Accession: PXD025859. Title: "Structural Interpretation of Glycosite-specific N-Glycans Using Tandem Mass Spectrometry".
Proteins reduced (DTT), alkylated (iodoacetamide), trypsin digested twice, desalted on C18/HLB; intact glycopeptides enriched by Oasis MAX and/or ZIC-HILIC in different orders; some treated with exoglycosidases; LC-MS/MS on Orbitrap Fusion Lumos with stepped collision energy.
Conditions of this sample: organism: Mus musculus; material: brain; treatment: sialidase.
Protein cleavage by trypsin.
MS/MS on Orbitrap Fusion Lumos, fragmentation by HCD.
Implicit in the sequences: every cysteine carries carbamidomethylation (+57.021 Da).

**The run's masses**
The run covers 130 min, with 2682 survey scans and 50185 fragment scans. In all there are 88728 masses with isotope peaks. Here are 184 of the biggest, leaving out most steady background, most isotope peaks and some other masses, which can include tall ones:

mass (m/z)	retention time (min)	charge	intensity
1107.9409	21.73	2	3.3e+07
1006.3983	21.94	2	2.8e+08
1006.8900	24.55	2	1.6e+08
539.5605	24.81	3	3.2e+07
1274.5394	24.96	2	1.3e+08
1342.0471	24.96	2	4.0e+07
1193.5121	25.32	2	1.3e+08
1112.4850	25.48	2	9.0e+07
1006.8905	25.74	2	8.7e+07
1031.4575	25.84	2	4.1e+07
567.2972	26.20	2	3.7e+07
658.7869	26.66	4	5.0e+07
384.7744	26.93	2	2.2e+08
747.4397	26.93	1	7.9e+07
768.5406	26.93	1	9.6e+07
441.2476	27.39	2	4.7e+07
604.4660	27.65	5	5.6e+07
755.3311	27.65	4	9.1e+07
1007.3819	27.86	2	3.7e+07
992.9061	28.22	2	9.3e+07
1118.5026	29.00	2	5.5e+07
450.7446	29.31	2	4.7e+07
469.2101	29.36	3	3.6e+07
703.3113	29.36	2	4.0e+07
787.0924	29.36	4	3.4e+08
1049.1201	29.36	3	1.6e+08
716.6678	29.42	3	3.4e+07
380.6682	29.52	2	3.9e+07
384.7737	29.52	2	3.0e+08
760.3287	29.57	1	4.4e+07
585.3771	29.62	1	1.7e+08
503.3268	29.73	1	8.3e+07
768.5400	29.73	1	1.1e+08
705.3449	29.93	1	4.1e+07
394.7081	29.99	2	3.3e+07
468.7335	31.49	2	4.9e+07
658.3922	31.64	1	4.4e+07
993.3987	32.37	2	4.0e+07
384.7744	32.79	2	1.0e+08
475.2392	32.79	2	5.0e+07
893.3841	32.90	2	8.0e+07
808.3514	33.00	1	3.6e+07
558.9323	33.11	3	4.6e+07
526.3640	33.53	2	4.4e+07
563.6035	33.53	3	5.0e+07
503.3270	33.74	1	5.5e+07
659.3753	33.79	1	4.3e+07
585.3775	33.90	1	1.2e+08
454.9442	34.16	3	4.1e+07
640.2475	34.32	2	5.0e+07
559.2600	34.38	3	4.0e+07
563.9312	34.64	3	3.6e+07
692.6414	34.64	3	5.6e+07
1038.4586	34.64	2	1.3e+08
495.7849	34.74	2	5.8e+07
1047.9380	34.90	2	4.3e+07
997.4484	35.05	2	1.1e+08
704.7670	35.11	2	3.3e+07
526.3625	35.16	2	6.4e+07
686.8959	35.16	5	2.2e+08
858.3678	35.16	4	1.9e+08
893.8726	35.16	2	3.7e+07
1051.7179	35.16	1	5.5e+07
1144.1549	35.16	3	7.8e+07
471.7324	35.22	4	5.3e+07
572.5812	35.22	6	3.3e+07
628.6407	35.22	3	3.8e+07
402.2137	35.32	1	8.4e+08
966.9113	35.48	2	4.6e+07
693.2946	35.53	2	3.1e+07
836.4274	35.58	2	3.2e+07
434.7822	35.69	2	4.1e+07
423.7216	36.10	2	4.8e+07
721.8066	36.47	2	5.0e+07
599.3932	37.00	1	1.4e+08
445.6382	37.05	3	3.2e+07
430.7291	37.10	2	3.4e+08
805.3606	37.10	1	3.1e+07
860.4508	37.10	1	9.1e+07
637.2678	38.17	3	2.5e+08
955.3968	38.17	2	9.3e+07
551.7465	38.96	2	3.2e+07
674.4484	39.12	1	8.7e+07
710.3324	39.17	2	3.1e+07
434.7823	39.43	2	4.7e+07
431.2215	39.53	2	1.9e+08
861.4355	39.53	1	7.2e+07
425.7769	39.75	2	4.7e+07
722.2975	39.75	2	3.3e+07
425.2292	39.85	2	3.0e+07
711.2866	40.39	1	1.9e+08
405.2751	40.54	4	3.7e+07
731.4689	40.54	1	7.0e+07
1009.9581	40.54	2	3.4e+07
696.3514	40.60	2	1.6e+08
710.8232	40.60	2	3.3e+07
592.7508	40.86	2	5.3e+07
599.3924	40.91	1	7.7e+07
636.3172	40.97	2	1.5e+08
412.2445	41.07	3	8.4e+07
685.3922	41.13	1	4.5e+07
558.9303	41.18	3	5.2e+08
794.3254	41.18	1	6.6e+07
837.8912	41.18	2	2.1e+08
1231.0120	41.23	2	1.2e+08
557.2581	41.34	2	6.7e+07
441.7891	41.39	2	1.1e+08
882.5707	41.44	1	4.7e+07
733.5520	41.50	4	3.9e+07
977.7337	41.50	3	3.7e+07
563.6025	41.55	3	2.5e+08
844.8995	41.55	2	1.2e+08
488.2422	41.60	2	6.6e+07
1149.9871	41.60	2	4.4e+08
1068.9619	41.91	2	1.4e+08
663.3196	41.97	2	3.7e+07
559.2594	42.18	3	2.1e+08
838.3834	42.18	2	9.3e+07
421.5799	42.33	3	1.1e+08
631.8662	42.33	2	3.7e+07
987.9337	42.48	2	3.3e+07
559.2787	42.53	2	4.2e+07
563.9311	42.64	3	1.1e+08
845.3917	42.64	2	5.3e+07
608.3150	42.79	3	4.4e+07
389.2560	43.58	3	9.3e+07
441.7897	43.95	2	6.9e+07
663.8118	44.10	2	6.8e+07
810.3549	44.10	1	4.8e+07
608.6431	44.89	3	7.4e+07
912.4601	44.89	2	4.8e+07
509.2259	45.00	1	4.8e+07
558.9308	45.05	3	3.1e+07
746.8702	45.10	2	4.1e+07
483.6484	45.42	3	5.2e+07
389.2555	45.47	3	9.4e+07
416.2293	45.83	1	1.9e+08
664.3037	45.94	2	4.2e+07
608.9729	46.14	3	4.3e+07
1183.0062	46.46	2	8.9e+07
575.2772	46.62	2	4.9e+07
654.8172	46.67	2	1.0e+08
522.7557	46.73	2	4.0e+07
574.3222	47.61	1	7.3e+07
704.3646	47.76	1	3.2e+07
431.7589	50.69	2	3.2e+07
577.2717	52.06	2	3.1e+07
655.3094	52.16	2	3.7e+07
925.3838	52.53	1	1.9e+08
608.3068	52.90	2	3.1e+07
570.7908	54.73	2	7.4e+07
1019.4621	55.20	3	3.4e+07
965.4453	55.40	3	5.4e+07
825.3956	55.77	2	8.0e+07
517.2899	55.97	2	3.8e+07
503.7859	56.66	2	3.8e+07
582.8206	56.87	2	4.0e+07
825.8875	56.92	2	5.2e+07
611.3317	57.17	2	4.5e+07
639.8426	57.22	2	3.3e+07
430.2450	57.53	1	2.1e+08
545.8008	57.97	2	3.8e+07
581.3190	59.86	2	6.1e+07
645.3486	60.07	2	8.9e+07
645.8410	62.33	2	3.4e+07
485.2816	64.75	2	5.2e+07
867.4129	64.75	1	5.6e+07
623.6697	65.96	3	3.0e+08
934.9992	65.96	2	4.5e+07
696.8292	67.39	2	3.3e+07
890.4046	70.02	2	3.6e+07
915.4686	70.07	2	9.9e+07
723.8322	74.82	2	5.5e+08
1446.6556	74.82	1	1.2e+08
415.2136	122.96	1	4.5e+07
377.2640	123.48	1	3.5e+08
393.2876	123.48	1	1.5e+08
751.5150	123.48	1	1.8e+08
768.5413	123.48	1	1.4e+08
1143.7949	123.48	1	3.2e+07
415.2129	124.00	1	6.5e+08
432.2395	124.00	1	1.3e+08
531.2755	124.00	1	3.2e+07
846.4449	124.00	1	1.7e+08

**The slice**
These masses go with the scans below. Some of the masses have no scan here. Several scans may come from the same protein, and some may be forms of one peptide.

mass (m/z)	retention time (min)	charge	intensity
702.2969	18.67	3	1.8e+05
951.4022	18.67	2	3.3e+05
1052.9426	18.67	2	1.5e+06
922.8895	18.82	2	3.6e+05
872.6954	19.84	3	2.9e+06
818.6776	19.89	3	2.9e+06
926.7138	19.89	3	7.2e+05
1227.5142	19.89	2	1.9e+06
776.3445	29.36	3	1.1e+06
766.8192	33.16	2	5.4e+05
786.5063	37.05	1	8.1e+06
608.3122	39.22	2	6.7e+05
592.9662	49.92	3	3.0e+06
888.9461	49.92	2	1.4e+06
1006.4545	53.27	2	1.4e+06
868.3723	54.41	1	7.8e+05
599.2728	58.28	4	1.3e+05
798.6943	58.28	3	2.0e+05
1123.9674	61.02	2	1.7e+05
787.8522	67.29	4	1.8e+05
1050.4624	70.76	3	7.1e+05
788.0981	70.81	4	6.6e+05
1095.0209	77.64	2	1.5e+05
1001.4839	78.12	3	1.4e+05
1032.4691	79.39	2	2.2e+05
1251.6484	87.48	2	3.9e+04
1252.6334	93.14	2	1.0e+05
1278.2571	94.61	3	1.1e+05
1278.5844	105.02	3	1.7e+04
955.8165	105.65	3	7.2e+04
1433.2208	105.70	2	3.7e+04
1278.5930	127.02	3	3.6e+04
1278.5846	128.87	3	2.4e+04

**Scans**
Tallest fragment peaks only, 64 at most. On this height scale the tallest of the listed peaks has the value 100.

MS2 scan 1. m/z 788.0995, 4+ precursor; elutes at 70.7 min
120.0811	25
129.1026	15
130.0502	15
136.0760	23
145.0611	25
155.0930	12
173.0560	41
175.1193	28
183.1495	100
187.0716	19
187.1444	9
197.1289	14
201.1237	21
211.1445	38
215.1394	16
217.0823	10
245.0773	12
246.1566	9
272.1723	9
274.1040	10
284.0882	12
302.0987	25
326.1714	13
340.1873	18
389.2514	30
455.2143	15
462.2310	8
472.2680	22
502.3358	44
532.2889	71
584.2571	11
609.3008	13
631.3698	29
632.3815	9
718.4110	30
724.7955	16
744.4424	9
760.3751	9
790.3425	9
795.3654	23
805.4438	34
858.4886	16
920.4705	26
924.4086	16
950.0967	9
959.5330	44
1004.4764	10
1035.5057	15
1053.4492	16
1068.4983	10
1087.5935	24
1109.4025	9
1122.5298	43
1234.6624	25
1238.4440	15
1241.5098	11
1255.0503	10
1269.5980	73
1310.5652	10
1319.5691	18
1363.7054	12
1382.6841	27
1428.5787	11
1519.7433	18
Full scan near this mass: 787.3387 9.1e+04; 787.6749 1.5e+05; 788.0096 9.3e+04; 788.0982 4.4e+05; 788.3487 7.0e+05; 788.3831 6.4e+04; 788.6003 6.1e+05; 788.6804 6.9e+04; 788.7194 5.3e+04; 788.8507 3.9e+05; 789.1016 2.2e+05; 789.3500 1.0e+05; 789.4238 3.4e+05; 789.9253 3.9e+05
Peptide call: DGEPIEN(deam)EEEDDEKHIFSDDSSELTIR
Match probability: 90%
Protein: Neural cell adhesion molecule 1 (Ncam1, P13595)
Peak identities:
  120.0811 imm F
  145.0611 a2
  173.0560 b2
  175.1193 y1
  183.1495 int. PI-28
  187.0716 int. GE
  187.1444 int. LT-28
  197.1289 int. LT-18
  211.1445 int. PI
  215.1394 int. LT
  217.0823 int. SE
  245.0773 int. EN(deam)
  274.1040 a3
  284.0882 b3-18
  302.0987 b3
  340.1873 int. EPI
  389.2514 y3
  455.2143 int. PIEN(deam)
  502.3358 y4
  584.2571 int. PIEN(deam)E
  718.4110 y6
  760.3751 y13^2
  805.4438 y7
  920.4705 y8
  950.0967 y24^3
  1035.5057 y9
  1068.4983 y18^2
  1122.5298 y10
  1255.0503 y21^2
  1269.5980 y11
  1310.5652 y22-18^2
  1319.5691 y22^2
  1382.6841 y12
  1519.7433 y13

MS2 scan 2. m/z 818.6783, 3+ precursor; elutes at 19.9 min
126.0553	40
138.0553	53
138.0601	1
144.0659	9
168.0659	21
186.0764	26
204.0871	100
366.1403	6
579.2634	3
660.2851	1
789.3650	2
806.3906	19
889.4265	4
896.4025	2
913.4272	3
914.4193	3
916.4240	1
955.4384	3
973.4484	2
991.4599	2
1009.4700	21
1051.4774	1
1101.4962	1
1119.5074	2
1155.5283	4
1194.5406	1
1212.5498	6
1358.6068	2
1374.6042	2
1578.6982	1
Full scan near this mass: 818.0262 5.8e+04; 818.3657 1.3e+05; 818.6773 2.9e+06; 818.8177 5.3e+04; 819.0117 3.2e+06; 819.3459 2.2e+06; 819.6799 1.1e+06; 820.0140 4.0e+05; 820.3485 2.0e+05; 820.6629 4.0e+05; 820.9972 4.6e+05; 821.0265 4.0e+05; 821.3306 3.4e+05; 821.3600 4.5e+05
Peptide call: NISSEEK, glycosylated (about 1648 Da of glycan, composition uncertain)
Match probability: 90%
Protein: Neural cell adhesion molecule 1 (Ncam1, P13595)
Peak identities:
  138.0553 oxonium HexNAc fragment
  144.0659 oxonium HexNAc fragment
  168.0659 oxonium HexNAc-2H2O
  186.0764 oxonium HexNAc-H2O
  204.0871 oxonium HexNAc
  366.1403 oxonium HexHexNAc
  579.2634 y5
  660.2851 b6
  806.3906 Y0
  1009.4700 Y1
  1155.5283 Y1+Fuc
  1212.5498 Y2
  1358.6068 Y2+Fuc
  1374.6042 Y3

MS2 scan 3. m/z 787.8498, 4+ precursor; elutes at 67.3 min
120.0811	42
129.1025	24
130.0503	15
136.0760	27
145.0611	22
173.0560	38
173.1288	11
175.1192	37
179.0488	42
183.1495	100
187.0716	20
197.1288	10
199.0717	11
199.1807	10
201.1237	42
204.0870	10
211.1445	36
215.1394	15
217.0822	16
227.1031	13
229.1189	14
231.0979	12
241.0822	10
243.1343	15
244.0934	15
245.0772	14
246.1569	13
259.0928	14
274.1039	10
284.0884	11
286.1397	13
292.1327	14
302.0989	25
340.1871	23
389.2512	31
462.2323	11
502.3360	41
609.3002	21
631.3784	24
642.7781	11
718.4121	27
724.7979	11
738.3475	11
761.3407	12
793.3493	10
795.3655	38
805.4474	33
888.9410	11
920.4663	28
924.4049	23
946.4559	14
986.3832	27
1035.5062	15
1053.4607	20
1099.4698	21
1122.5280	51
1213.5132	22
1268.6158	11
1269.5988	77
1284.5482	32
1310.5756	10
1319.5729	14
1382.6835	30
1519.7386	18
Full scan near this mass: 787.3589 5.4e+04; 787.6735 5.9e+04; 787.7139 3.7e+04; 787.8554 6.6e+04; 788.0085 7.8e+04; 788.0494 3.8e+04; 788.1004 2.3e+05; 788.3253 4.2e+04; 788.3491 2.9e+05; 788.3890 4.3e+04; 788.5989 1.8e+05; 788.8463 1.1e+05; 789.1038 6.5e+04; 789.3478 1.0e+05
Against scan 1, this peptide measures about 1.00 Da lighter. Shared peaks include that scan's y6, y7, y8, y9, y10, y11, y12 and y13.
Peptide call: DGEPIENEEEDDEKHIFSDDSSELTIR
Match probability: 99%
Protein: Neural cell adhesion molecule 1 (Ncam1, P13595)
Peak identities:
  120.0811 imm F
  145.0611 a2
  173.0560 b2
  175.1192 y1
  183.1495 int. PI-28
  187.0716 int. GE
  197.1288 int. LT-18
  199.0717 int. SE-18
  211.1445 int. PI
  215.1394 int. LT
  217.0822 int. SE
  227.1031 int. EP
  231.0979 int. EE-28
  241.0822 int. EE-18
  243.1343 int. IE
  244.0934 int. EN
  245.0772 int. ED
  259.0928 int. EE
  274.1039 a3
  284.0884 b3-18
  302.0989 b3
  340.1871 int. EPI
  389.2512 y3
  502.3360 y4
  631.3784 y5
  718.4121 y6
  805.4474 y7
  888.9410 y15^2
  920.4663 y8
  946.4559 y16^2
  1035.5062 y9
  1122.5280 y10
  1269.5988 y11
  1310.5756 y22-17^2
  1382.6835 y12
  1519.7386 y13

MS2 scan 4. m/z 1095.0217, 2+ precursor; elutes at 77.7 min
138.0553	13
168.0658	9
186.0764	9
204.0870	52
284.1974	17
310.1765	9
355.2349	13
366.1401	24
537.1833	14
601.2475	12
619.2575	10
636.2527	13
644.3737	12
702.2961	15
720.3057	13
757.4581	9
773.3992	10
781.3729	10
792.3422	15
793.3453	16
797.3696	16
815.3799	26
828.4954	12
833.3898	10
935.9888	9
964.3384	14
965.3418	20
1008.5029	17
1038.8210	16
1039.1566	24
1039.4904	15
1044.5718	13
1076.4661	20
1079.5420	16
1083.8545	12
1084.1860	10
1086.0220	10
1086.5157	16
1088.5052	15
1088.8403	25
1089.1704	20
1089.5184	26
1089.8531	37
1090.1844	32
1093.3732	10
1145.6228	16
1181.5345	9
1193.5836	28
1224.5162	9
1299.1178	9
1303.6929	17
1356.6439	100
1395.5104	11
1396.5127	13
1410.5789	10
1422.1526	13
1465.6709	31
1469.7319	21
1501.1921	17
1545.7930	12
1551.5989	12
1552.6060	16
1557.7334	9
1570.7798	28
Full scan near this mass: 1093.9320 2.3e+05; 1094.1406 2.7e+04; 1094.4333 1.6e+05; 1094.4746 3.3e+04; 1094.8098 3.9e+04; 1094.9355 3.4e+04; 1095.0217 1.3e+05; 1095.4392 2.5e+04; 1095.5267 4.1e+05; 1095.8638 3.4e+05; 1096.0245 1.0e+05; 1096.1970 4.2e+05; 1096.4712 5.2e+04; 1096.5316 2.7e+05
Peptide call: DDSSTLTIYNANIDDAGIYK
Match probability: 90%
Protein: Neural cell adhesion molecule 1 (Ncam1, P13595)
Peak identities:
  310.1765 y2
  601.2475 b6-18
  619.2575 b6
  702.2961 b7-18
  720.3057 b7
  781.3729 y7
  815.3799 b8-18
  833.3898 b8
  1008.5029 y9
  1079.5420 y10
  1086.0220 p-18^2
  1086.5157 p-18^2 iso1
  1181.5345 b11
  1193.5836 y11
  1356.6439 y12
  1469.7319 y13
  1570.7798 y14

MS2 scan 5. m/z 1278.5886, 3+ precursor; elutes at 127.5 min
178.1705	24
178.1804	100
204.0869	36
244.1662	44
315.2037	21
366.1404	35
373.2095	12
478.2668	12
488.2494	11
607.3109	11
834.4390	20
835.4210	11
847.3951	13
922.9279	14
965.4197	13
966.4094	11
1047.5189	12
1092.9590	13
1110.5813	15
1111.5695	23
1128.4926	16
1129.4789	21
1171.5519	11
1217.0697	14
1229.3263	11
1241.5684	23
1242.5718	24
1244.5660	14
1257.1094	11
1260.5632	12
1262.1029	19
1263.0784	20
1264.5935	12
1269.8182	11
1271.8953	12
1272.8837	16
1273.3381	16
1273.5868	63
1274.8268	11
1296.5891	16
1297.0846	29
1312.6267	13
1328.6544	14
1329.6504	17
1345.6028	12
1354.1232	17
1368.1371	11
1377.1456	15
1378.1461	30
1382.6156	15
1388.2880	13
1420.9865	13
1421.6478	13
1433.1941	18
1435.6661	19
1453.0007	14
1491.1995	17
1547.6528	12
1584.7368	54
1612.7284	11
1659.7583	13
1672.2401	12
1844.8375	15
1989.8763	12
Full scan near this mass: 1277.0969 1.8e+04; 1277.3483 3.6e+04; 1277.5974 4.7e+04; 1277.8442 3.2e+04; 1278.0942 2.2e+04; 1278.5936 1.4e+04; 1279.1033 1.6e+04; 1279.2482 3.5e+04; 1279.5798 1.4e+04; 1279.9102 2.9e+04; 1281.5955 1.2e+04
Peptide call: SIQYTDAGEYICTASNTIGQDSQSMYLEVQ(deam)YAPK via the M+1 peak
Match probability: 85%
Protein: a variant or close relative of Neural cell adhesion molecule 1 (Ncam1, P13595)
Peak identities:
  244.1662 y2
  315.2037 y3
  478.2668 y4
  607.3109 y5
  835.4210 y7
  922.9279 y16^2
  965.4197 b9
  1111.5695 y9
  1128.4926 b10
  1241.5684 b11
  1242.5718 b11 iso1
  1296.5891 y23^2
  1297.0846 y23^2 iso1
  1312.6267 y11-17
  1329.6504 y11
  1659.7583 y14
  1844.8375 y16

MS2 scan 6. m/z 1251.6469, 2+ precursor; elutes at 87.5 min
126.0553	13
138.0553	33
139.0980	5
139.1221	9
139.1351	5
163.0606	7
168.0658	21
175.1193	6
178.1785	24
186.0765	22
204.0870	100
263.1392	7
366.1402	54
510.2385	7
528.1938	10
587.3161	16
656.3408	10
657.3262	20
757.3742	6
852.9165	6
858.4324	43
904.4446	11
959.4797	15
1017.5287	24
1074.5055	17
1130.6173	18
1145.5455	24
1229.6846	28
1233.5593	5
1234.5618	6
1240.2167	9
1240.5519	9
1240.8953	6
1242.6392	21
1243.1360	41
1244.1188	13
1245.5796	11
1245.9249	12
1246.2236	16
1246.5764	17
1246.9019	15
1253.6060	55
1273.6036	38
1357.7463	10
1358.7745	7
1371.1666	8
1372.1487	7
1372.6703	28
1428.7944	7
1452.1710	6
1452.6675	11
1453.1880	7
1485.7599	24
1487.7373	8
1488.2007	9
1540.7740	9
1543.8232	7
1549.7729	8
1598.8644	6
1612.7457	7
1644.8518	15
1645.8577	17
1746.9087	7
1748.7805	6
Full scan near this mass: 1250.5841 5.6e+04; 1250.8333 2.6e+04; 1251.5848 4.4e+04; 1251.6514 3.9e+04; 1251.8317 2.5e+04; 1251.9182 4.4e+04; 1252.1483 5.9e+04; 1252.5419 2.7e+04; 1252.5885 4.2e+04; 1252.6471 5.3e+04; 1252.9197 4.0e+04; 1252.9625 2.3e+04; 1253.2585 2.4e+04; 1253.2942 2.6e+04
Peptide call: IGQESLEFILVQADTPSSPSIDR
Match probability: 99%
Protein: Neural cell adhesion molecule 1 (Ncam1, P13595)
Peak identities:
  175.1193 y1
  587.3161 y5
  656.3408 y6-18
  657.3262 y6-17
  757.3742 b7
  858.4324 y8
  904.4446 b8
  959.4797 y9
  1017.5287 b9
  1074.5055 y10
  1130.6173 b10
  1145.5455 y11
  1229.6846 b11
  1242.6392 p-18^2
  1243.1360 p-17^2
  1273.6036 y12
  1357.7463 b12
  1372.6703 y13
  1485.7599 y14
  1644.8518 b15
  1645.8577 b15 iso1

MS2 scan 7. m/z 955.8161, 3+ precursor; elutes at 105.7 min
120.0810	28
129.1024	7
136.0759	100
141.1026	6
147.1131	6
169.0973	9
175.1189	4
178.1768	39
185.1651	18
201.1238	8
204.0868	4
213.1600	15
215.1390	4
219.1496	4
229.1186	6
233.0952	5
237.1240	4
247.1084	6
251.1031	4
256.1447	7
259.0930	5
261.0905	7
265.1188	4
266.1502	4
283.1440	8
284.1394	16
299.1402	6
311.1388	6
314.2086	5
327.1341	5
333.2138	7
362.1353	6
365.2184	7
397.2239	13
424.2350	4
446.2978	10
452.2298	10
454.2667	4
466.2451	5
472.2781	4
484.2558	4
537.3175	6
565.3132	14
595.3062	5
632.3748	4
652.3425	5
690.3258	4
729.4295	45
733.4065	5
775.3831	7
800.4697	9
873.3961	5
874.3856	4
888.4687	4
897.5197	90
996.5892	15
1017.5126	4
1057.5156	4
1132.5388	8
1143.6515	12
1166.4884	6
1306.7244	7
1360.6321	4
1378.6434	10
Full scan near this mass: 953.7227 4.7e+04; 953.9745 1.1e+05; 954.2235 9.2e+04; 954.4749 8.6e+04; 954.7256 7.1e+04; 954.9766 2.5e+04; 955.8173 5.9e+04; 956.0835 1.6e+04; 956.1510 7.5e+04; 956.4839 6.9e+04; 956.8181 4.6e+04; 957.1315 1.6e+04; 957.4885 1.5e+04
Peptide call: IVTSASTDLQ(deam)DYTYYFVPAPWLSVK
Match probability: 98%
Protein: AP-2 complex subunit alpha-2 (Ap2a2, P17427)
Peak identities:
  120.0810 imm F
  129.1024 y1-18
  136.0759 imm Y
  141.1026 int. PA-28
  147.1131 y1
  169.0973 int. PA
  185.1651 a2
  201.1238 int. VT
  213.1600 b2
  215.1390 y4-17^2
  229.1186 int. DL
  237.1240 int. YT-28
  247.1084 int. YT-18
  256.1447 int. PW-28
  265.1188 int. YT
  266.1502 int. PAP
  283.1440 int. YF-28
  284.1394 int. PW
  299.1402 int. YY-28
  311.1388 int. YF
  314.2086 b3
  327.1341 int. YY
  333.2138 y3
  365.2184 y6^2
  397.2239 int. PWL
  446.2978 y4
  452.2298 int. PAPW
  454.2667 b5-18
  472.2781 b5
  484.2558 int. PWLS
  565.3132 int. PAPWL
  632.3748 y5
  652.3425 int. PAPWLS
  729.4295 y6
  775.3831 b8
  800.4697 y7
  888.4687 b9
  897.5197 y8
  996.5892 y9
  1017.5126 b10
  1132.5388 b11
  1143.6515 y10
  1306.7244 y11
  1378.6434 b13-18

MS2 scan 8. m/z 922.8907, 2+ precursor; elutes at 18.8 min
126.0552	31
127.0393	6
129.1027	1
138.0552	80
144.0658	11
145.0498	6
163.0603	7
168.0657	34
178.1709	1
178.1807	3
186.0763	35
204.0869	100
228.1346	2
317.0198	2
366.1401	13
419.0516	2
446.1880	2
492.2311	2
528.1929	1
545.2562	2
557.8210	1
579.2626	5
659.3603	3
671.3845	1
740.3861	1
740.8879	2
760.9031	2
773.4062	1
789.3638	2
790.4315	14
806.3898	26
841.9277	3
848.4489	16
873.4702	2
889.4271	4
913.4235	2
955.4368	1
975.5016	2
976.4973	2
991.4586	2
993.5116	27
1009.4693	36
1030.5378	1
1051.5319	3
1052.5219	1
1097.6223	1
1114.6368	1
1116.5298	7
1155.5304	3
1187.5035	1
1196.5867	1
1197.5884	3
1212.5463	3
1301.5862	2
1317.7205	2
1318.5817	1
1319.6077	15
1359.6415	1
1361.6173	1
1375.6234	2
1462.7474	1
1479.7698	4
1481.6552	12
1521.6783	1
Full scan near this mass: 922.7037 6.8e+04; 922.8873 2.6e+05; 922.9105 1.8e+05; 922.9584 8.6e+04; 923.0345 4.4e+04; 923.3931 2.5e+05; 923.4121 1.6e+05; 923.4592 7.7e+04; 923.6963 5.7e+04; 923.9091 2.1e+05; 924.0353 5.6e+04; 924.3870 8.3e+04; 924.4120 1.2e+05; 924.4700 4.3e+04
Peptide call: N(HexNAc2Hex3Fuc1)ISSEEK
Match probability: 90%
Protein: Neural cell adhesion molecule 1 (Ncam1, P13595)
Peak identities:
  129.1027 y1-18
  138.0552 oxonium HexNAc fragment
  144.0658 oxonium HexNAc fragment
  168.0657 oxonium HexNAc-2H2O
  186.0763 oxonium HexNAc-H2O
  204.0869 oxonium HexNAc
  228.1346 b2
  366.1401 oxonium HexHexNAc
  492.2311 y4
  528.1929 oxonium Hex2HexNAc
  579.2626 y5
  806.3898 Y0
  1009.4693 Y1
  1155.5304 Y1+Fuc
  1212.5463 Y2

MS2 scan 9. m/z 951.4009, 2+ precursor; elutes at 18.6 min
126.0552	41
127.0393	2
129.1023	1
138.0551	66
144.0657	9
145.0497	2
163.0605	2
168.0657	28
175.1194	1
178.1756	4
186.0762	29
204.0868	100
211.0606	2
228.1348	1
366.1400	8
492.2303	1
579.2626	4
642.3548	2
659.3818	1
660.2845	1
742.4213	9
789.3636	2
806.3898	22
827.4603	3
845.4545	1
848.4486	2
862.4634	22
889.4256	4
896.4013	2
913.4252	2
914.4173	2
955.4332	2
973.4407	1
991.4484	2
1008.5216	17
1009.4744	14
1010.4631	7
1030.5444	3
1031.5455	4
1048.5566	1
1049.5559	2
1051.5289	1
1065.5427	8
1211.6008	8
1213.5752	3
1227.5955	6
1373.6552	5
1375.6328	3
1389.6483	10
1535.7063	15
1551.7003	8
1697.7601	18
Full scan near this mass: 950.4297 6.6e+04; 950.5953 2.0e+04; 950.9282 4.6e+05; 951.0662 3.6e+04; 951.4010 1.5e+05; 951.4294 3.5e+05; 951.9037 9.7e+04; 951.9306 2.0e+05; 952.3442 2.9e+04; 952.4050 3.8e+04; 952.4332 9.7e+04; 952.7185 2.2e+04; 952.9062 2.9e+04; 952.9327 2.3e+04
Peptide call: N(HexNAc3Hex3)ISSEEK
Match probability: 90%
Protein: Neural cell adhesion molecule 1 (Ncam1, P13595)
Peak identities:
  129.1023 y1-18
  138.0551 oxonium HexNAc fragment
  144.0657 oxonium HexNAc fragment
  168.0657 oxonium HexNAc-2H2O
  186.0762 oxonium HexNAc-H2O
  204.0868 oxonium HexNAc
  228.1348 b2
  366.1400 oxonium HexHexNAc
  492.2303 y4
  579.2626 y5
  660.2845 b6
  806.3898 Y0
  1009.4744 Y1

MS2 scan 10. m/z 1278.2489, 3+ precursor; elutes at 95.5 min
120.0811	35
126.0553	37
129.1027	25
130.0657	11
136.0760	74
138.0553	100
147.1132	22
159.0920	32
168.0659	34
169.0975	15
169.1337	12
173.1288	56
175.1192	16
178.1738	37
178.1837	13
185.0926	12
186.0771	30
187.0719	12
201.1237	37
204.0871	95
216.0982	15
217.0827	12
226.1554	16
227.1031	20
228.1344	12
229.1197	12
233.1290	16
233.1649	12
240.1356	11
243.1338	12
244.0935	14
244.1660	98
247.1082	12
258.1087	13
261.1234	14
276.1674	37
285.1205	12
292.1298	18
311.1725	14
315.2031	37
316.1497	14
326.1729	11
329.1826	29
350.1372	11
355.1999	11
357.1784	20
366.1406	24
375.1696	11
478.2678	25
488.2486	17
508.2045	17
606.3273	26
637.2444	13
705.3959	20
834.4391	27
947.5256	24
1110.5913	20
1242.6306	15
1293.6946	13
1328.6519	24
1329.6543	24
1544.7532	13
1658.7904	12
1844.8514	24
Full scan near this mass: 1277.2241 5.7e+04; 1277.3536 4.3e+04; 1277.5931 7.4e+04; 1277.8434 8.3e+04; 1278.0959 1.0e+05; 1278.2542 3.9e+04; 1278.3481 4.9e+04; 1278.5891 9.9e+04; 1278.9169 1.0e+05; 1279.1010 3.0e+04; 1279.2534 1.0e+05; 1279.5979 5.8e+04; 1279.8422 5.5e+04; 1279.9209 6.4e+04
Peptide call: SIQYTDAGEYICTASNTIGQ(deam)DSQSMYLEVQYAPK
Match probability: 50%
Alternatives: SIQYTDAGEYICTASNTIGQDSQ(deam)SMYLEVQYAPK (30%)
Protein: a variant or close relative of Neural cell adhesion molecule 1 (Ncam1, P13595), if the peptide is right
Peak identities for the first candidate:
  129.1027 y1-18
  136.0760 imm Y
  147.1132 y1
  173.1288 a2
  201.1237 b2
  226.1554 y2-18
  244.0935 int. DAG
  244.1660 y2
  258.1087 int. AGE
  311.1725 b3-18
  315.2031 y3
  329.1826 b3
  350.1372 int. GEY
  357.1784 int. EVQ
  375.1696 int. ICT
  478.2678 y4
  508.2045 int. QYTD
  606.3273 y5
  705.3959 y6
  834.4391 y7
  947.5256 y8
  1110.5913 y9
  1328.6519 y11
  1329.6543 y11 iso1
  1658.7904 y14
  1844.8514 y16

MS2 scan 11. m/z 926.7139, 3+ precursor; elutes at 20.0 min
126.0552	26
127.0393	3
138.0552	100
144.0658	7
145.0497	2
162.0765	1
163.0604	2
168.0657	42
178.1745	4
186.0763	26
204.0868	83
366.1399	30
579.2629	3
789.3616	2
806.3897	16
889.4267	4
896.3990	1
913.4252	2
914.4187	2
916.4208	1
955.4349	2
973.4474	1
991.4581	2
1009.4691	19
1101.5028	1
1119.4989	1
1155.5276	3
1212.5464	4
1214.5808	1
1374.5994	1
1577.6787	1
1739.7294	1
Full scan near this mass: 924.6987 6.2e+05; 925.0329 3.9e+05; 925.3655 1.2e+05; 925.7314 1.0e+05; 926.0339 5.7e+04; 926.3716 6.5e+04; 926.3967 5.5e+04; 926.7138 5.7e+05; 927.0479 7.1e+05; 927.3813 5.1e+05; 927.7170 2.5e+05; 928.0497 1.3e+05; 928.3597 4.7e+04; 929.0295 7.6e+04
Peptide call: no confident match

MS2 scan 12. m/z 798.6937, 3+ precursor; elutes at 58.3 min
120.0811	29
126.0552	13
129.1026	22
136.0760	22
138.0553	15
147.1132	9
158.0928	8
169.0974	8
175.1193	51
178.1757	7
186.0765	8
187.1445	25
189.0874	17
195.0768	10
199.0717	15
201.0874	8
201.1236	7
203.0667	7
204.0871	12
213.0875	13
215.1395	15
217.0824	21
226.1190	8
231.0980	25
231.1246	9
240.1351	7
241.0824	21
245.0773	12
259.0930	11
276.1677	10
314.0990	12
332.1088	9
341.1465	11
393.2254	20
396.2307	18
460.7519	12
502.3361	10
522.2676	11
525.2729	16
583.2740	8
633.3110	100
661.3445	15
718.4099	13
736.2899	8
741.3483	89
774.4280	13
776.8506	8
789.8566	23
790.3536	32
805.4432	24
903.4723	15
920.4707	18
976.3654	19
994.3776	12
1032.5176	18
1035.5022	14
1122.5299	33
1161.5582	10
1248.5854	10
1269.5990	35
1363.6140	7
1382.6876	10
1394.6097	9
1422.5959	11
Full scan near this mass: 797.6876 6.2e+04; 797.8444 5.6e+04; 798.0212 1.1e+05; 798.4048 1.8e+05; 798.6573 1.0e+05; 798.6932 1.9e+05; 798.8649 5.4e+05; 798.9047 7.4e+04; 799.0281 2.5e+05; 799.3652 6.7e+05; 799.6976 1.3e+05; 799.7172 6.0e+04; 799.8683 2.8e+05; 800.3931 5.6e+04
Relative to scan 3, this peptide measures about 754.31 Da lighter. The peaks in common include scan 3's y4, y6, y7, y8, y9, y10, y11 and y12.
Peptide call: EEEDDEKHIFSDDSSELTIR
Match probability: 99%
Protein: Neural cell adhesion molecule 1 (Ncam1, P13595)
Peak identities:
  120.0811 imm F
  158.0928 y1-17
  175.1193 y1
  231.0980 a2
  241.0824 b2-18
  259.0930 b2
  502.3361 y4
  718.4099 y6
  805.4432 y7
  920.4707 y8
  994.3776 b8-18
  1035.5022 y9
  1122.5299 y10
  1269.5990 y11
  1382.6876 y12

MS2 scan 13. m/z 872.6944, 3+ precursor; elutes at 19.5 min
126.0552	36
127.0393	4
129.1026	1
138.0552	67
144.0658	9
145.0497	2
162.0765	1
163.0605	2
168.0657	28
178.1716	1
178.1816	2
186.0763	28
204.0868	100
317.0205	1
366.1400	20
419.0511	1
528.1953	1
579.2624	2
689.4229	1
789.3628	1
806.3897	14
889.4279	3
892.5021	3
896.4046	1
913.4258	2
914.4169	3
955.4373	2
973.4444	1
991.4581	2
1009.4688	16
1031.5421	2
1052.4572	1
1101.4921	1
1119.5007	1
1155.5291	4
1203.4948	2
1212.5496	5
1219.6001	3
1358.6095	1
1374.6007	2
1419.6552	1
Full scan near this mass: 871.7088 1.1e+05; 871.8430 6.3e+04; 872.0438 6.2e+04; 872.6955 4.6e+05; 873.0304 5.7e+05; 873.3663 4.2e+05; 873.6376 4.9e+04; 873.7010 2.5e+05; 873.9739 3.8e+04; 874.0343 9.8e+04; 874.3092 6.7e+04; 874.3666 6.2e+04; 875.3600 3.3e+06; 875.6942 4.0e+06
Peptide call: no peptide assigned

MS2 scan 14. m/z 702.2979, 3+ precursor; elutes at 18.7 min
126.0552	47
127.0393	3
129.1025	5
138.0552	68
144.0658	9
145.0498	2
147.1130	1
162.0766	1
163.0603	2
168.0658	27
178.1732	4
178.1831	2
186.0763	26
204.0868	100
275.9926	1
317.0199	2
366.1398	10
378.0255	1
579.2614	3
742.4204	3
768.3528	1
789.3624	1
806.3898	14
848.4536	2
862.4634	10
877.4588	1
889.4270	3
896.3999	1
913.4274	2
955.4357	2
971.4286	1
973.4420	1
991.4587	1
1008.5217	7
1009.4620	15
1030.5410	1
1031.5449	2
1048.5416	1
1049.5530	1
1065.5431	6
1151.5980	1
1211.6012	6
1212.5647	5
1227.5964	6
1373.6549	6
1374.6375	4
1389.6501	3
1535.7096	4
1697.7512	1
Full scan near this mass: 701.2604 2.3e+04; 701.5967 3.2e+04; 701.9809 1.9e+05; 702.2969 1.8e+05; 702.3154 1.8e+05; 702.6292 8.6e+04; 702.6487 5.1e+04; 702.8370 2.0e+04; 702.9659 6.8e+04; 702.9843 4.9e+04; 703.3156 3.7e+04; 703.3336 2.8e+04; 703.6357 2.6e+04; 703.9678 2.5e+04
Peptide call: N(HexNAc4Hex3)ISSEEK
Match probability: 90%
Protein: Neural cell adhesion molecule 1 (Ncam1, P13595)
Peak identities:
  129.1025 y1-18
  138.0552 oxonium HexNAc fragment
  144.0658 oxonium HexNAc fragment
  147.1130 y1
  168.0658 oxonium HexNAc-2H2O
  186.0763 oxonium HexNAc-H2O
  204.0868 oxonium HexNAc
  366.1398 oxonium HexHexNAc
  579.2614 y5
  806.3898 Y0
  1009.4620 Y1
  1212.5647 Y2

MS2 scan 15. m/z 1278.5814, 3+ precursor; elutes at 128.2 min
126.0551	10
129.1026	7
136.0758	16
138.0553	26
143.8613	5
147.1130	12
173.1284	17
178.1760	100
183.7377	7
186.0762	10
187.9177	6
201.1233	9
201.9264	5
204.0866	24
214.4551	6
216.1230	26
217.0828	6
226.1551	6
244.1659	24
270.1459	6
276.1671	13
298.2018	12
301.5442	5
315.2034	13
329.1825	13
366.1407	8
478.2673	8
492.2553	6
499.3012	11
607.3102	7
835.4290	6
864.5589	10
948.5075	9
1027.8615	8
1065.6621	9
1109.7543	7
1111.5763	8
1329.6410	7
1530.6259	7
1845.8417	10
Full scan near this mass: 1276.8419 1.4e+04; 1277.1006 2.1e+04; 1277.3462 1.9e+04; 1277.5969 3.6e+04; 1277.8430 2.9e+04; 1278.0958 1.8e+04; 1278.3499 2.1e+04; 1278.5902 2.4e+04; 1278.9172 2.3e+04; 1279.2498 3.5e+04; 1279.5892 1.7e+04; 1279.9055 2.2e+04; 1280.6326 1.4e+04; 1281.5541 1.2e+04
Peptide call: SIQYTDAGEYICTASNTIGQ(deam)DSQSMYLEVQ(deam)YAPK
Match probability: 30%
Alternatives: SIQYTDAGEYICTASNTIGQDSQ(deam)SMYLEVQ(deam)YAPK (25%); SIQYTDAGEYICTASNTIGQDSQSMYLEVQ(deam)YAPK via the M+1 peak (20%)
Protein: a variant or close relative of Neural cell adhesion molecule 1 (Ncam1, P13595), if the peptide is right
Peak identities for the first candidate:
  129.1026 y1-18
  136.0758 imm Y
  147.1130 y1
  173.1284 a2
  201.1233 b2
  226.1551 y2-18
  244.1659 y2
  315.2034 y3
  329.1825 b3
  478.2673 y4
  607.3102 y5
  835.4290 y7
  948.5075 y8
  1111.5763 y9
  1329.6410 y11
  1845.8417 y16

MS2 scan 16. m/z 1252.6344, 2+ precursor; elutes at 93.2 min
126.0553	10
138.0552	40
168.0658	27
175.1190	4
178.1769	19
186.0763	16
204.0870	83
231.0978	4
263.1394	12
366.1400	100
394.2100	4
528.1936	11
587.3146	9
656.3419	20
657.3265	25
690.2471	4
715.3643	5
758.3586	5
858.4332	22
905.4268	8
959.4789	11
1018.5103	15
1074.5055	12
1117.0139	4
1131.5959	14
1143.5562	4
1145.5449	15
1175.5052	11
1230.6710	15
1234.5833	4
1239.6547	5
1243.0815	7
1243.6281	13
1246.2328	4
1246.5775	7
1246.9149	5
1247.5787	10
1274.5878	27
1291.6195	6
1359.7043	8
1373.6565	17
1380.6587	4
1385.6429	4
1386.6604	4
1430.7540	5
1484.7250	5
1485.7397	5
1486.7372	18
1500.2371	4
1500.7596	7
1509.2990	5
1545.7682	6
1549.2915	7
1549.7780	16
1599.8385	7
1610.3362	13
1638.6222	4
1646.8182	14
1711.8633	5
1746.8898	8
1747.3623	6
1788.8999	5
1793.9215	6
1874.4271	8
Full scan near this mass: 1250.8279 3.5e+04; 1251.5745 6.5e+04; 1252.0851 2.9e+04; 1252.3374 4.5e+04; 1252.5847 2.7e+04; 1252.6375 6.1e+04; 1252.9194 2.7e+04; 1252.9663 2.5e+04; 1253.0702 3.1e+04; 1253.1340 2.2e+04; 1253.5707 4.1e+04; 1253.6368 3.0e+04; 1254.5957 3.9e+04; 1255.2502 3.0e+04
Relative to scan 6, the neutral mass is about 1.97 Da heavier. Shared peaks include that scan's y1, y5, y8, y9, y10 and y11. Moved by the same mass: that scan's b12 to 1359.7043, b15 to 1646.8182.
Peptide call: IGQ(deam)ESLEFILVQ(deam)ADTPSSPSIDR
Match probability: 90%
Protein: Neural cell adhesion molecule 1 (Ncam1, P13595)
Peak identities:
  175.1190 y1
  587.3146 y5
  656.3419 y6-18
  657.3265 y6-17
  758.3586 b7
  858.4332 y8
  905.4268 b8
  959.4789 y9
  1018.5103 b9
  1074.5055 y10
  1131.5959 b10
  1145.5449 y11
  1230.6710 b11
  1243.6281 p-18^2
  1274.5878 y12
  1359.7043 b12
  1373.6565 y13
  1430.7540 b13
  1486.7372 y14
  1545.7682 b14
  1599.8385 y15
  1646.8182 b15
  1746.8898 y16

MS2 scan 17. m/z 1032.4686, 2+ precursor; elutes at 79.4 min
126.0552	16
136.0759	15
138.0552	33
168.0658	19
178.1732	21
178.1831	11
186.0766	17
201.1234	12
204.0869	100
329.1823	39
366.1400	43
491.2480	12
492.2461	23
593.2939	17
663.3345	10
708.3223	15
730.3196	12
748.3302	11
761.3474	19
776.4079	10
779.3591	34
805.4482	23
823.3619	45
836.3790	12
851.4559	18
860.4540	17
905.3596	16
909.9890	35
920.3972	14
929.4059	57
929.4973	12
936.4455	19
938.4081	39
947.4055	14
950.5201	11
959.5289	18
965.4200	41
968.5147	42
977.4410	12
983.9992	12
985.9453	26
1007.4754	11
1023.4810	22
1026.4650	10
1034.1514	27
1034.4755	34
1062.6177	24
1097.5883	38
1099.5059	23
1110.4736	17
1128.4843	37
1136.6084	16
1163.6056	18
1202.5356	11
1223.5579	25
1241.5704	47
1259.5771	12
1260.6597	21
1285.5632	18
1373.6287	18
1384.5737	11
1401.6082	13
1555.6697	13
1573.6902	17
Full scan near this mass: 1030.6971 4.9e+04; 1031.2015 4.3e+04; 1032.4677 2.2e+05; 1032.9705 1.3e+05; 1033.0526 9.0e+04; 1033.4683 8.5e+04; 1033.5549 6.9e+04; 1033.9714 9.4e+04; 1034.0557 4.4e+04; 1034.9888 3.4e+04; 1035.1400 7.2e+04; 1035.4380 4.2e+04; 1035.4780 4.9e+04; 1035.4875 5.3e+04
Peptide call: SIQYTDAGEYICTASNTIG
Match probability: 99%
Protein: Neural cell adhesion molecule 1 (Ncam1, P13595)
Peak identities:
  136.0759 imm Y
  201.1234 b2
  329.1823 b3
  491.2480 y5
  492.2461 b4
  593.2939 b5
  663.3345 y7
  708.3223 b6
  761.3474 b7-18
  779.3591 b7
  823.3619 y8
  836.3790 b8
  936.4455 y9
  947.4055 b9-18
  965.4200 b9
  1099.5059 y10
  1110.4736 b10-18
  1128.4843 b10
  1223.5579 b11-18
  1241.5704 b11
  1285.5632 y12
  1384.5737 b12-17
  1401.6082 b12
  1555.6697 b14-18
  1573.6902 b14

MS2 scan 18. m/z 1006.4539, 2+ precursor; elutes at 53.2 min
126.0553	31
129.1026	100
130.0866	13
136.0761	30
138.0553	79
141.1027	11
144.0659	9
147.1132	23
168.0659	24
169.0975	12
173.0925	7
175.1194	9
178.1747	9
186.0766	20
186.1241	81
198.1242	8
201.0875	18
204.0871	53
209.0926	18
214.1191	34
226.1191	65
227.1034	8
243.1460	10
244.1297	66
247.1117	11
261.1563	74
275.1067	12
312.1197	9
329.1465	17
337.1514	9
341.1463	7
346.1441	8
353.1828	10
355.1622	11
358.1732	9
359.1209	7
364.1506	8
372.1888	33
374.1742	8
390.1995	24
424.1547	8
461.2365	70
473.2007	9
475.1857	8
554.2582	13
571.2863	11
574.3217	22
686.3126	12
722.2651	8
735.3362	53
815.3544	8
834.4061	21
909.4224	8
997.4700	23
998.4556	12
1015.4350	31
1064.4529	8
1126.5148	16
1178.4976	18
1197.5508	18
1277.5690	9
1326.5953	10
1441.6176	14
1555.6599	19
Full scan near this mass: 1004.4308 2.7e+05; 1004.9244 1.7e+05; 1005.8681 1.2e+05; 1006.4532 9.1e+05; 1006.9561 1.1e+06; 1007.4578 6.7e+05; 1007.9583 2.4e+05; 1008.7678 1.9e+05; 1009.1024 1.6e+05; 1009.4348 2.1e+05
Peptide call: unidentified

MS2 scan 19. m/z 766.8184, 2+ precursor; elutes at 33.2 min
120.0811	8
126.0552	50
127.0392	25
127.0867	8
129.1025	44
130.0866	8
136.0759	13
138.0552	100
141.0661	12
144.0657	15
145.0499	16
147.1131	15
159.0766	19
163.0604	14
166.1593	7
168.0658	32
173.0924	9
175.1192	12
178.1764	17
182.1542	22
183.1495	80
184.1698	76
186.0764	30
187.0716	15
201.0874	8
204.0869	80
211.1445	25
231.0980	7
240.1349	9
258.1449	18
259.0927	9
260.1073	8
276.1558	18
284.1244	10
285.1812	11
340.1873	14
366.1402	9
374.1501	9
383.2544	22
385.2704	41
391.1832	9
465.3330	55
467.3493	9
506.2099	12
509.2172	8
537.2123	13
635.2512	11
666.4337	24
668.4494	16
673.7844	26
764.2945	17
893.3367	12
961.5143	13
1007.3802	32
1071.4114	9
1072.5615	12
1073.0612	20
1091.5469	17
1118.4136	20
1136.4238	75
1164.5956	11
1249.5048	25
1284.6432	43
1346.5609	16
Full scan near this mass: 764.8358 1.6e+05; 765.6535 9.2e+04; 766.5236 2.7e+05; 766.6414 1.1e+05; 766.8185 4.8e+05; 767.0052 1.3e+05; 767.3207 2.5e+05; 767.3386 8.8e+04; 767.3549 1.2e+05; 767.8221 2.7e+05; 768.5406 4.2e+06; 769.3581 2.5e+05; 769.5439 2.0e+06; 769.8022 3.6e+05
Peptide call: GEPIENEEEDDEK
Match probability: 99%
Protein: Neural cell adhesion molecule 1 (Ncam1, P13595)
Peak identities:
  129.1025 y1-18
  130.0866 y1-17
  147.1131 y1
  159.0766 a2
  187.0716 b2
  258.1449 y2-18
  276.1558 y2
  284.1244 b3
  340.1873 int. EPI
  391.1832 y3
  506.2099 y4
  635.2512 y5
  673.7844 y11^2
  764.2945 y6
  893.3367 y7
  1007.3802 y8
  1118.4136 y9-18
  1136.4238 y9
  1249.5048 y10
  1346.5609 y11

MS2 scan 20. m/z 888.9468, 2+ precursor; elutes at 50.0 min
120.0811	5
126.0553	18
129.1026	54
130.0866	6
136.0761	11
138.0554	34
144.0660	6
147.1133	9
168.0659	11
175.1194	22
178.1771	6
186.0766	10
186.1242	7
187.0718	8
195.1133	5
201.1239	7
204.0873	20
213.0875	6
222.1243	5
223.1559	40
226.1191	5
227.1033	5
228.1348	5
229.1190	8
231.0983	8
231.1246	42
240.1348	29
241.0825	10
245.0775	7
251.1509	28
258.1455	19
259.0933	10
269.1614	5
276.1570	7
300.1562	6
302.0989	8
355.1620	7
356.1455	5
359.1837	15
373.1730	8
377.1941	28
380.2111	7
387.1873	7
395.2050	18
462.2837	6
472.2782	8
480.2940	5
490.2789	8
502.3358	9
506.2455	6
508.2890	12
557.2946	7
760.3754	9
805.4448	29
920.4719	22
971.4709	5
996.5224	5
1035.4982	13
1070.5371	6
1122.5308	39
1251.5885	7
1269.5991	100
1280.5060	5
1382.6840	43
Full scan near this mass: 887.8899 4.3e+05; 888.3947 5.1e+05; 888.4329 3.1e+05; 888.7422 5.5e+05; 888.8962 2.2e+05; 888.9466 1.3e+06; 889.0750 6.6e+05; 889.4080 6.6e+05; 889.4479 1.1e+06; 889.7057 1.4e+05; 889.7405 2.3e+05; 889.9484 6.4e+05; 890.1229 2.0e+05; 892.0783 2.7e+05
Relative to scan 12, this peptide measures about 617.18 Da lighter. The peaks in common include scan 12's y1, y4, y7, y8, y9, y10, y11 and y12.
Peptide call: EKHIFSDDSSELTIR
Match probability: 99%
Protein: Neural cell adhesion molecule 1 (Ncam1, P13595)
Peak identities:
  120.0811 imm F
  175.1194 y1
  223.1559 int. HI-28
  240.1348 b2-18
  251.1509 int. HI
  258.1455 b2
  377.1941 b3-18
  395.2050 b3
  480.2940 a4
  490.2789 b4-18
  502.3358 y4
  508.2890 b4
  760.3754 y13^2
  805.4448 y7
  920.4719 y8
  1035.4982 y9
  1122.5308 y10
  1251.5885 y11-18
  1269.5991 y11
  1382.6840 y12

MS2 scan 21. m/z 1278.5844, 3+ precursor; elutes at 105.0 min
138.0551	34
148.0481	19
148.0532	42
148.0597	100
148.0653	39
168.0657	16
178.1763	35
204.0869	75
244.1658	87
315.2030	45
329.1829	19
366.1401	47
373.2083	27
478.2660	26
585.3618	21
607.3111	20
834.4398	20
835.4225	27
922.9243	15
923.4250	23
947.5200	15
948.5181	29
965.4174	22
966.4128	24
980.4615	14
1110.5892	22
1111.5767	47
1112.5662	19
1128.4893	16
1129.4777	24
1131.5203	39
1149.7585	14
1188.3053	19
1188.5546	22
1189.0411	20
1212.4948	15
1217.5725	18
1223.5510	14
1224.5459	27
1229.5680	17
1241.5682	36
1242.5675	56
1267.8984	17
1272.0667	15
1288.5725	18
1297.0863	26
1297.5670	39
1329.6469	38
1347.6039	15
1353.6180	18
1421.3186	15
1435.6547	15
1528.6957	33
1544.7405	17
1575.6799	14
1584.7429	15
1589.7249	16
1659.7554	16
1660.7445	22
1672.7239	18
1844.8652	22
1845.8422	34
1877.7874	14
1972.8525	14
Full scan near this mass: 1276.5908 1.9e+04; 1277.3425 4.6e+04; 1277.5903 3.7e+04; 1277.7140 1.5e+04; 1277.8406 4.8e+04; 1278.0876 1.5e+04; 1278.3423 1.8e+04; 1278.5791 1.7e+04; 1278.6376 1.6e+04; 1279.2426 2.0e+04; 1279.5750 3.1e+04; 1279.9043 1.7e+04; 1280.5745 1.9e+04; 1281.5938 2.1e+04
Peptide call: SIQYTDAGEYICTASNTIGQDSQSMYLEVQ(deam)YAPK via the M+1 peak
Match probability: 60%
Alternatives: SIQYTDAGEYICTASN(deam)TIGQDSQSMYLEVQ(deam)YAPK (15%); SIQYTDAGEYICTASNTIGQ(deam)DSQSMYLEVQ(deam)YAPK (10%)
Protein: a variant or close relative of Neural cell adhesion molecule 1 (Ncam1, P13595)
Peak identities for the first candidate:
  244.1658 y2
  315.2030 y3
  329.1829 b3
  478.2660 y4
  607.3111 y5
  835.4225 y7
  922.9243 y16^2
  923.4250 y16^2 iso1
  948.5181 y8
  965.4174 b9
  966.4128 b9 iso1
  1111.5767 y9
  1128.4893 b10
  1223.5510 b11-18
  1224.5459 b11-17
  1241.5682 b11
  1242.5675 b11 iso1
  1329.6469 y11
  1544.7405 y13
  1659.7554 y14
  1660.7445 b15
  1844.8652 y16

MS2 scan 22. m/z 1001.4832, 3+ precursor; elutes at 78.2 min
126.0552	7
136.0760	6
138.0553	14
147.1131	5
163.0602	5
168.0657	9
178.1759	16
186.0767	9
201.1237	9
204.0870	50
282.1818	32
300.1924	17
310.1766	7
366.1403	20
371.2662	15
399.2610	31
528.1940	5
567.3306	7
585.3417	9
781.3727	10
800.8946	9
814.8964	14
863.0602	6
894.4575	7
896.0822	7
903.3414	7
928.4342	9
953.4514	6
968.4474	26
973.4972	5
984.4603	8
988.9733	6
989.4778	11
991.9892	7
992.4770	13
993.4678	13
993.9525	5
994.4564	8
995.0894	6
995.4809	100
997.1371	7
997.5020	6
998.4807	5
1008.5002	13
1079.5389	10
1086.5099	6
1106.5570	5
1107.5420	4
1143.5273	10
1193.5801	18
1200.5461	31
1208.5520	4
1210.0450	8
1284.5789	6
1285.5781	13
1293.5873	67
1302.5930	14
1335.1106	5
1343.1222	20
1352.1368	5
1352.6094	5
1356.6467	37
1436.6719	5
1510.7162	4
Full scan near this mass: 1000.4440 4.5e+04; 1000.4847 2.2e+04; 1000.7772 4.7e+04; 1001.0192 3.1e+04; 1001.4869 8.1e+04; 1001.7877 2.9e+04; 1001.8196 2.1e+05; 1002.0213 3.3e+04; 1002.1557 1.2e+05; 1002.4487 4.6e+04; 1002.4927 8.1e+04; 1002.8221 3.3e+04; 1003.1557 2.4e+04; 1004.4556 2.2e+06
Against scan 4, the neutral mass is about 813.40 Da heavier. The peaks in common include that scan's y2, y7, y9, y10, y11 and y12.
Peptide call: ISVVWNDDDSSTLTIYNANIDDAGIYK
Match probability: 90%
Protein: Neural cell adhesion molecule 1 (Ncam1, P13595)
Peak identities:
  136.0760 imm Y
  147.1131 y1
  201.1237 b2
  282.1818 b3-18
  300.1924 b3
  310.1766 y2
  371.2662 a4
  399.2610 b4
  567.3306 b5-18
  585.3417 b5
  781.3727 y7
  894.4575 y8
  995.4809 p-18^3
  1008.5002 y9
  1079.5389 y10
  1086.5099 y20-17^2
  1143.5273 y21-18^2
  1193.5801 y11
  1200.5461 y22-18^2
  1293.5873 y23-18^2
  1302.5930 y23^2
  1343.1222 y24-18^2
  1352.1368 y24^2
  1356.6467 y12
  1436.6719 y26-17^2

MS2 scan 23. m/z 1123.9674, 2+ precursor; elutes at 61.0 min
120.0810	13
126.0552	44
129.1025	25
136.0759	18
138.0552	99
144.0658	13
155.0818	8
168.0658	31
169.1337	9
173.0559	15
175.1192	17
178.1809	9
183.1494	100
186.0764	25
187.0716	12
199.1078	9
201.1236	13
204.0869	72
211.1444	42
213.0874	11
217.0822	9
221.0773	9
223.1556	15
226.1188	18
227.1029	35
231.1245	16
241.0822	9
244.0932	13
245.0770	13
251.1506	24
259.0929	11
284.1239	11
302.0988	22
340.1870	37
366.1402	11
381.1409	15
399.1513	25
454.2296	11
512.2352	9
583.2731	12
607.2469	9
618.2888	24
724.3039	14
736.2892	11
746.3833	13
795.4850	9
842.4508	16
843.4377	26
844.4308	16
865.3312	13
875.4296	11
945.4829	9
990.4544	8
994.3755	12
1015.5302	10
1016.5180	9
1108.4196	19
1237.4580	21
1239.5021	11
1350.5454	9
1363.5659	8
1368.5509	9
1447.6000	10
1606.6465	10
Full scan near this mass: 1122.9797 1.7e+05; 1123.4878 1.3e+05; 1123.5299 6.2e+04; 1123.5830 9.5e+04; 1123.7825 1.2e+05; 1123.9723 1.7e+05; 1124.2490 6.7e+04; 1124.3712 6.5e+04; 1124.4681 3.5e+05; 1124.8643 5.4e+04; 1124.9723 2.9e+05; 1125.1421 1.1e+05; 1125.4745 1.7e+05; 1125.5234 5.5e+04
Relative to scan 3, the neutral mass is about 901.45 Da lighter. The peaks in common include that scan's b2 and b3. Moved by the same mass: scan 3's y10 to 221.0773 (y2 here), y13 to 618.2888 (y5 here).
Peptide call: DGEPIENEEEDDEKHIFSD
Match probability: 99%
Protein: Neural cell adhesion molecule 1 (Ncam1, P13595)
Peak identities:
  120.0810 imm F
  173.0559 b2
  221.0773 y2
  302.0988 b3
  381.1409 b4-18
  399.1513 b4
  512.2352 b5
  618.2888 y5
  746.3833 y6
  875.4296 y7
  990.4544 y8
  1363.5659 y11
  1606.6465 y13

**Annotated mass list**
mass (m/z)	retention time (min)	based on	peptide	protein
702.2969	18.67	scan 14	N(HexNAc4Hex3)ISSEEK	Ncam1
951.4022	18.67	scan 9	N(HexNAc3Hex3)ISSEEK	Ncam1
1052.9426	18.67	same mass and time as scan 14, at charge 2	N(HexNAc4Hex3)ISSEEK	Ncam1
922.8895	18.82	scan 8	N(HexNAc2Hex3Fuc1)ISSEEK	Ncam1
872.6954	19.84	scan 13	no label	-
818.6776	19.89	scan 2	NISSEEK carrying about 1648 Da of N-glycan of unsettled composition	Ncam1
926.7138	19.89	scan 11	no label	-
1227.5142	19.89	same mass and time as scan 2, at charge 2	NISSEEK carrying about 1648 Da of N-glycan of unsettled composition	Ncam1
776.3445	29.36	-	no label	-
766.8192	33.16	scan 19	GEPIENEEEDDEK	Ncam1
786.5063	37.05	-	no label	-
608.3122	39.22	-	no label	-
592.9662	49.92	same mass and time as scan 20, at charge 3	EKHIFSDDSSELTIR	Ncam1
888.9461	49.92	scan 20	EKHIFSDDSSELTIR	Ncam1
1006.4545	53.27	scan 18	no label	-
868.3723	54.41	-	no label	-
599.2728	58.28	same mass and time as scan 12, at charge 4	EEEDDEKHIFSDDSSELTIR	Ncam1
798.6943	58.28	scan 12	EEEDDEKHIFSDDSSELTIR	Ncam1
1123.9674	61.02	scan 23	DGEPIENEEEDDEKHIFSD	Ncam1
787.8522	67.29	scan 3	DGEPIENEEEDDEKHIFSDDSSELTIR	Ncam1
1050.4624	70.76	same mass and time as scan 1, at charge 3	DGEPIEN(deam)EEEDDEKHIFSDDSSELTIR	Ncam1
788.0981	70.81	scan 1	DGEPIEN(deam)EEEDDEKHIFSDDSSELTIR	Ncam1
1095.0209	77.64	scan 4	DDSSTLTIYNANIDDAGIYK	Ncam1
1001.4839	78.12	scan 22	ISVVWNDDDSSTLTIYNANIDDAGIYK	Ncam1
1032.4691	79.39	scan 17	SIQYTDAGEYICTASNTIG	Ncam1
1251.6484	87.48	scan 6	IGQESLEFILVQADTPSSPSIDR	Ncam1
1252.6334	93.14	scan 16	IGQ(deam)ESLEFILVQ(deam)ADTPSSPSIDR	Ncam1
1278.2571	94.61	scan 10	SIQYTDAGEYICTASNTIGQ(deam)DSQSMYLEVQYAPK (uncertain)	a variant or close relative of Ncam1, if the peptide is right
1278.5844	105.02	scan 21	SIQYTDAGEYICTASNTIGQDSQSMYLEVQ(deam)YAPK via the M+1 peak (modification uncertain)	a variant or close relative of Ncam1
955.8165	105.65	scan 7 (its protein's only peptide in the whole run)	IVTSASTDLQ(deam)DYTYYFVPAPWLSVK	Ap2a2 (rests on one peptide)
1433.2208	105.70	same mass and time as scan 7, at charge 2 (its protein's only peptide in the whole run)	IVTSASTDLQ(deam)DYTYYFVPAPWLSVK	Ap2a2 (rests on one peptide)
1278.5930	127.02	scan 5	SIQYTDAGEYICTASNTIGQDSQSMYLEVQ(deam)YAPK via the M+1 peak	a variant or close relative of Ncam1
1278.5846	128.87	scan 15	SIQYTDAGEYICTASNTIGQ(deam)DSQSMYLEVQ(deam)YAPK (only a guess)	a variant or close relative of Ncam1, if the peptide is right

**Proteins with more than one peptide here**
- Scans 1, 2, 3, 4, 5, 6, 8, 9, 12, 14, 16, 17, 19, 20, 21, 22 and 23: 11 peptides of Neural cell adhesion molecule 1 (Ncam1, P13595) or of its close relatives. Scans 10 and 15 may belong here too.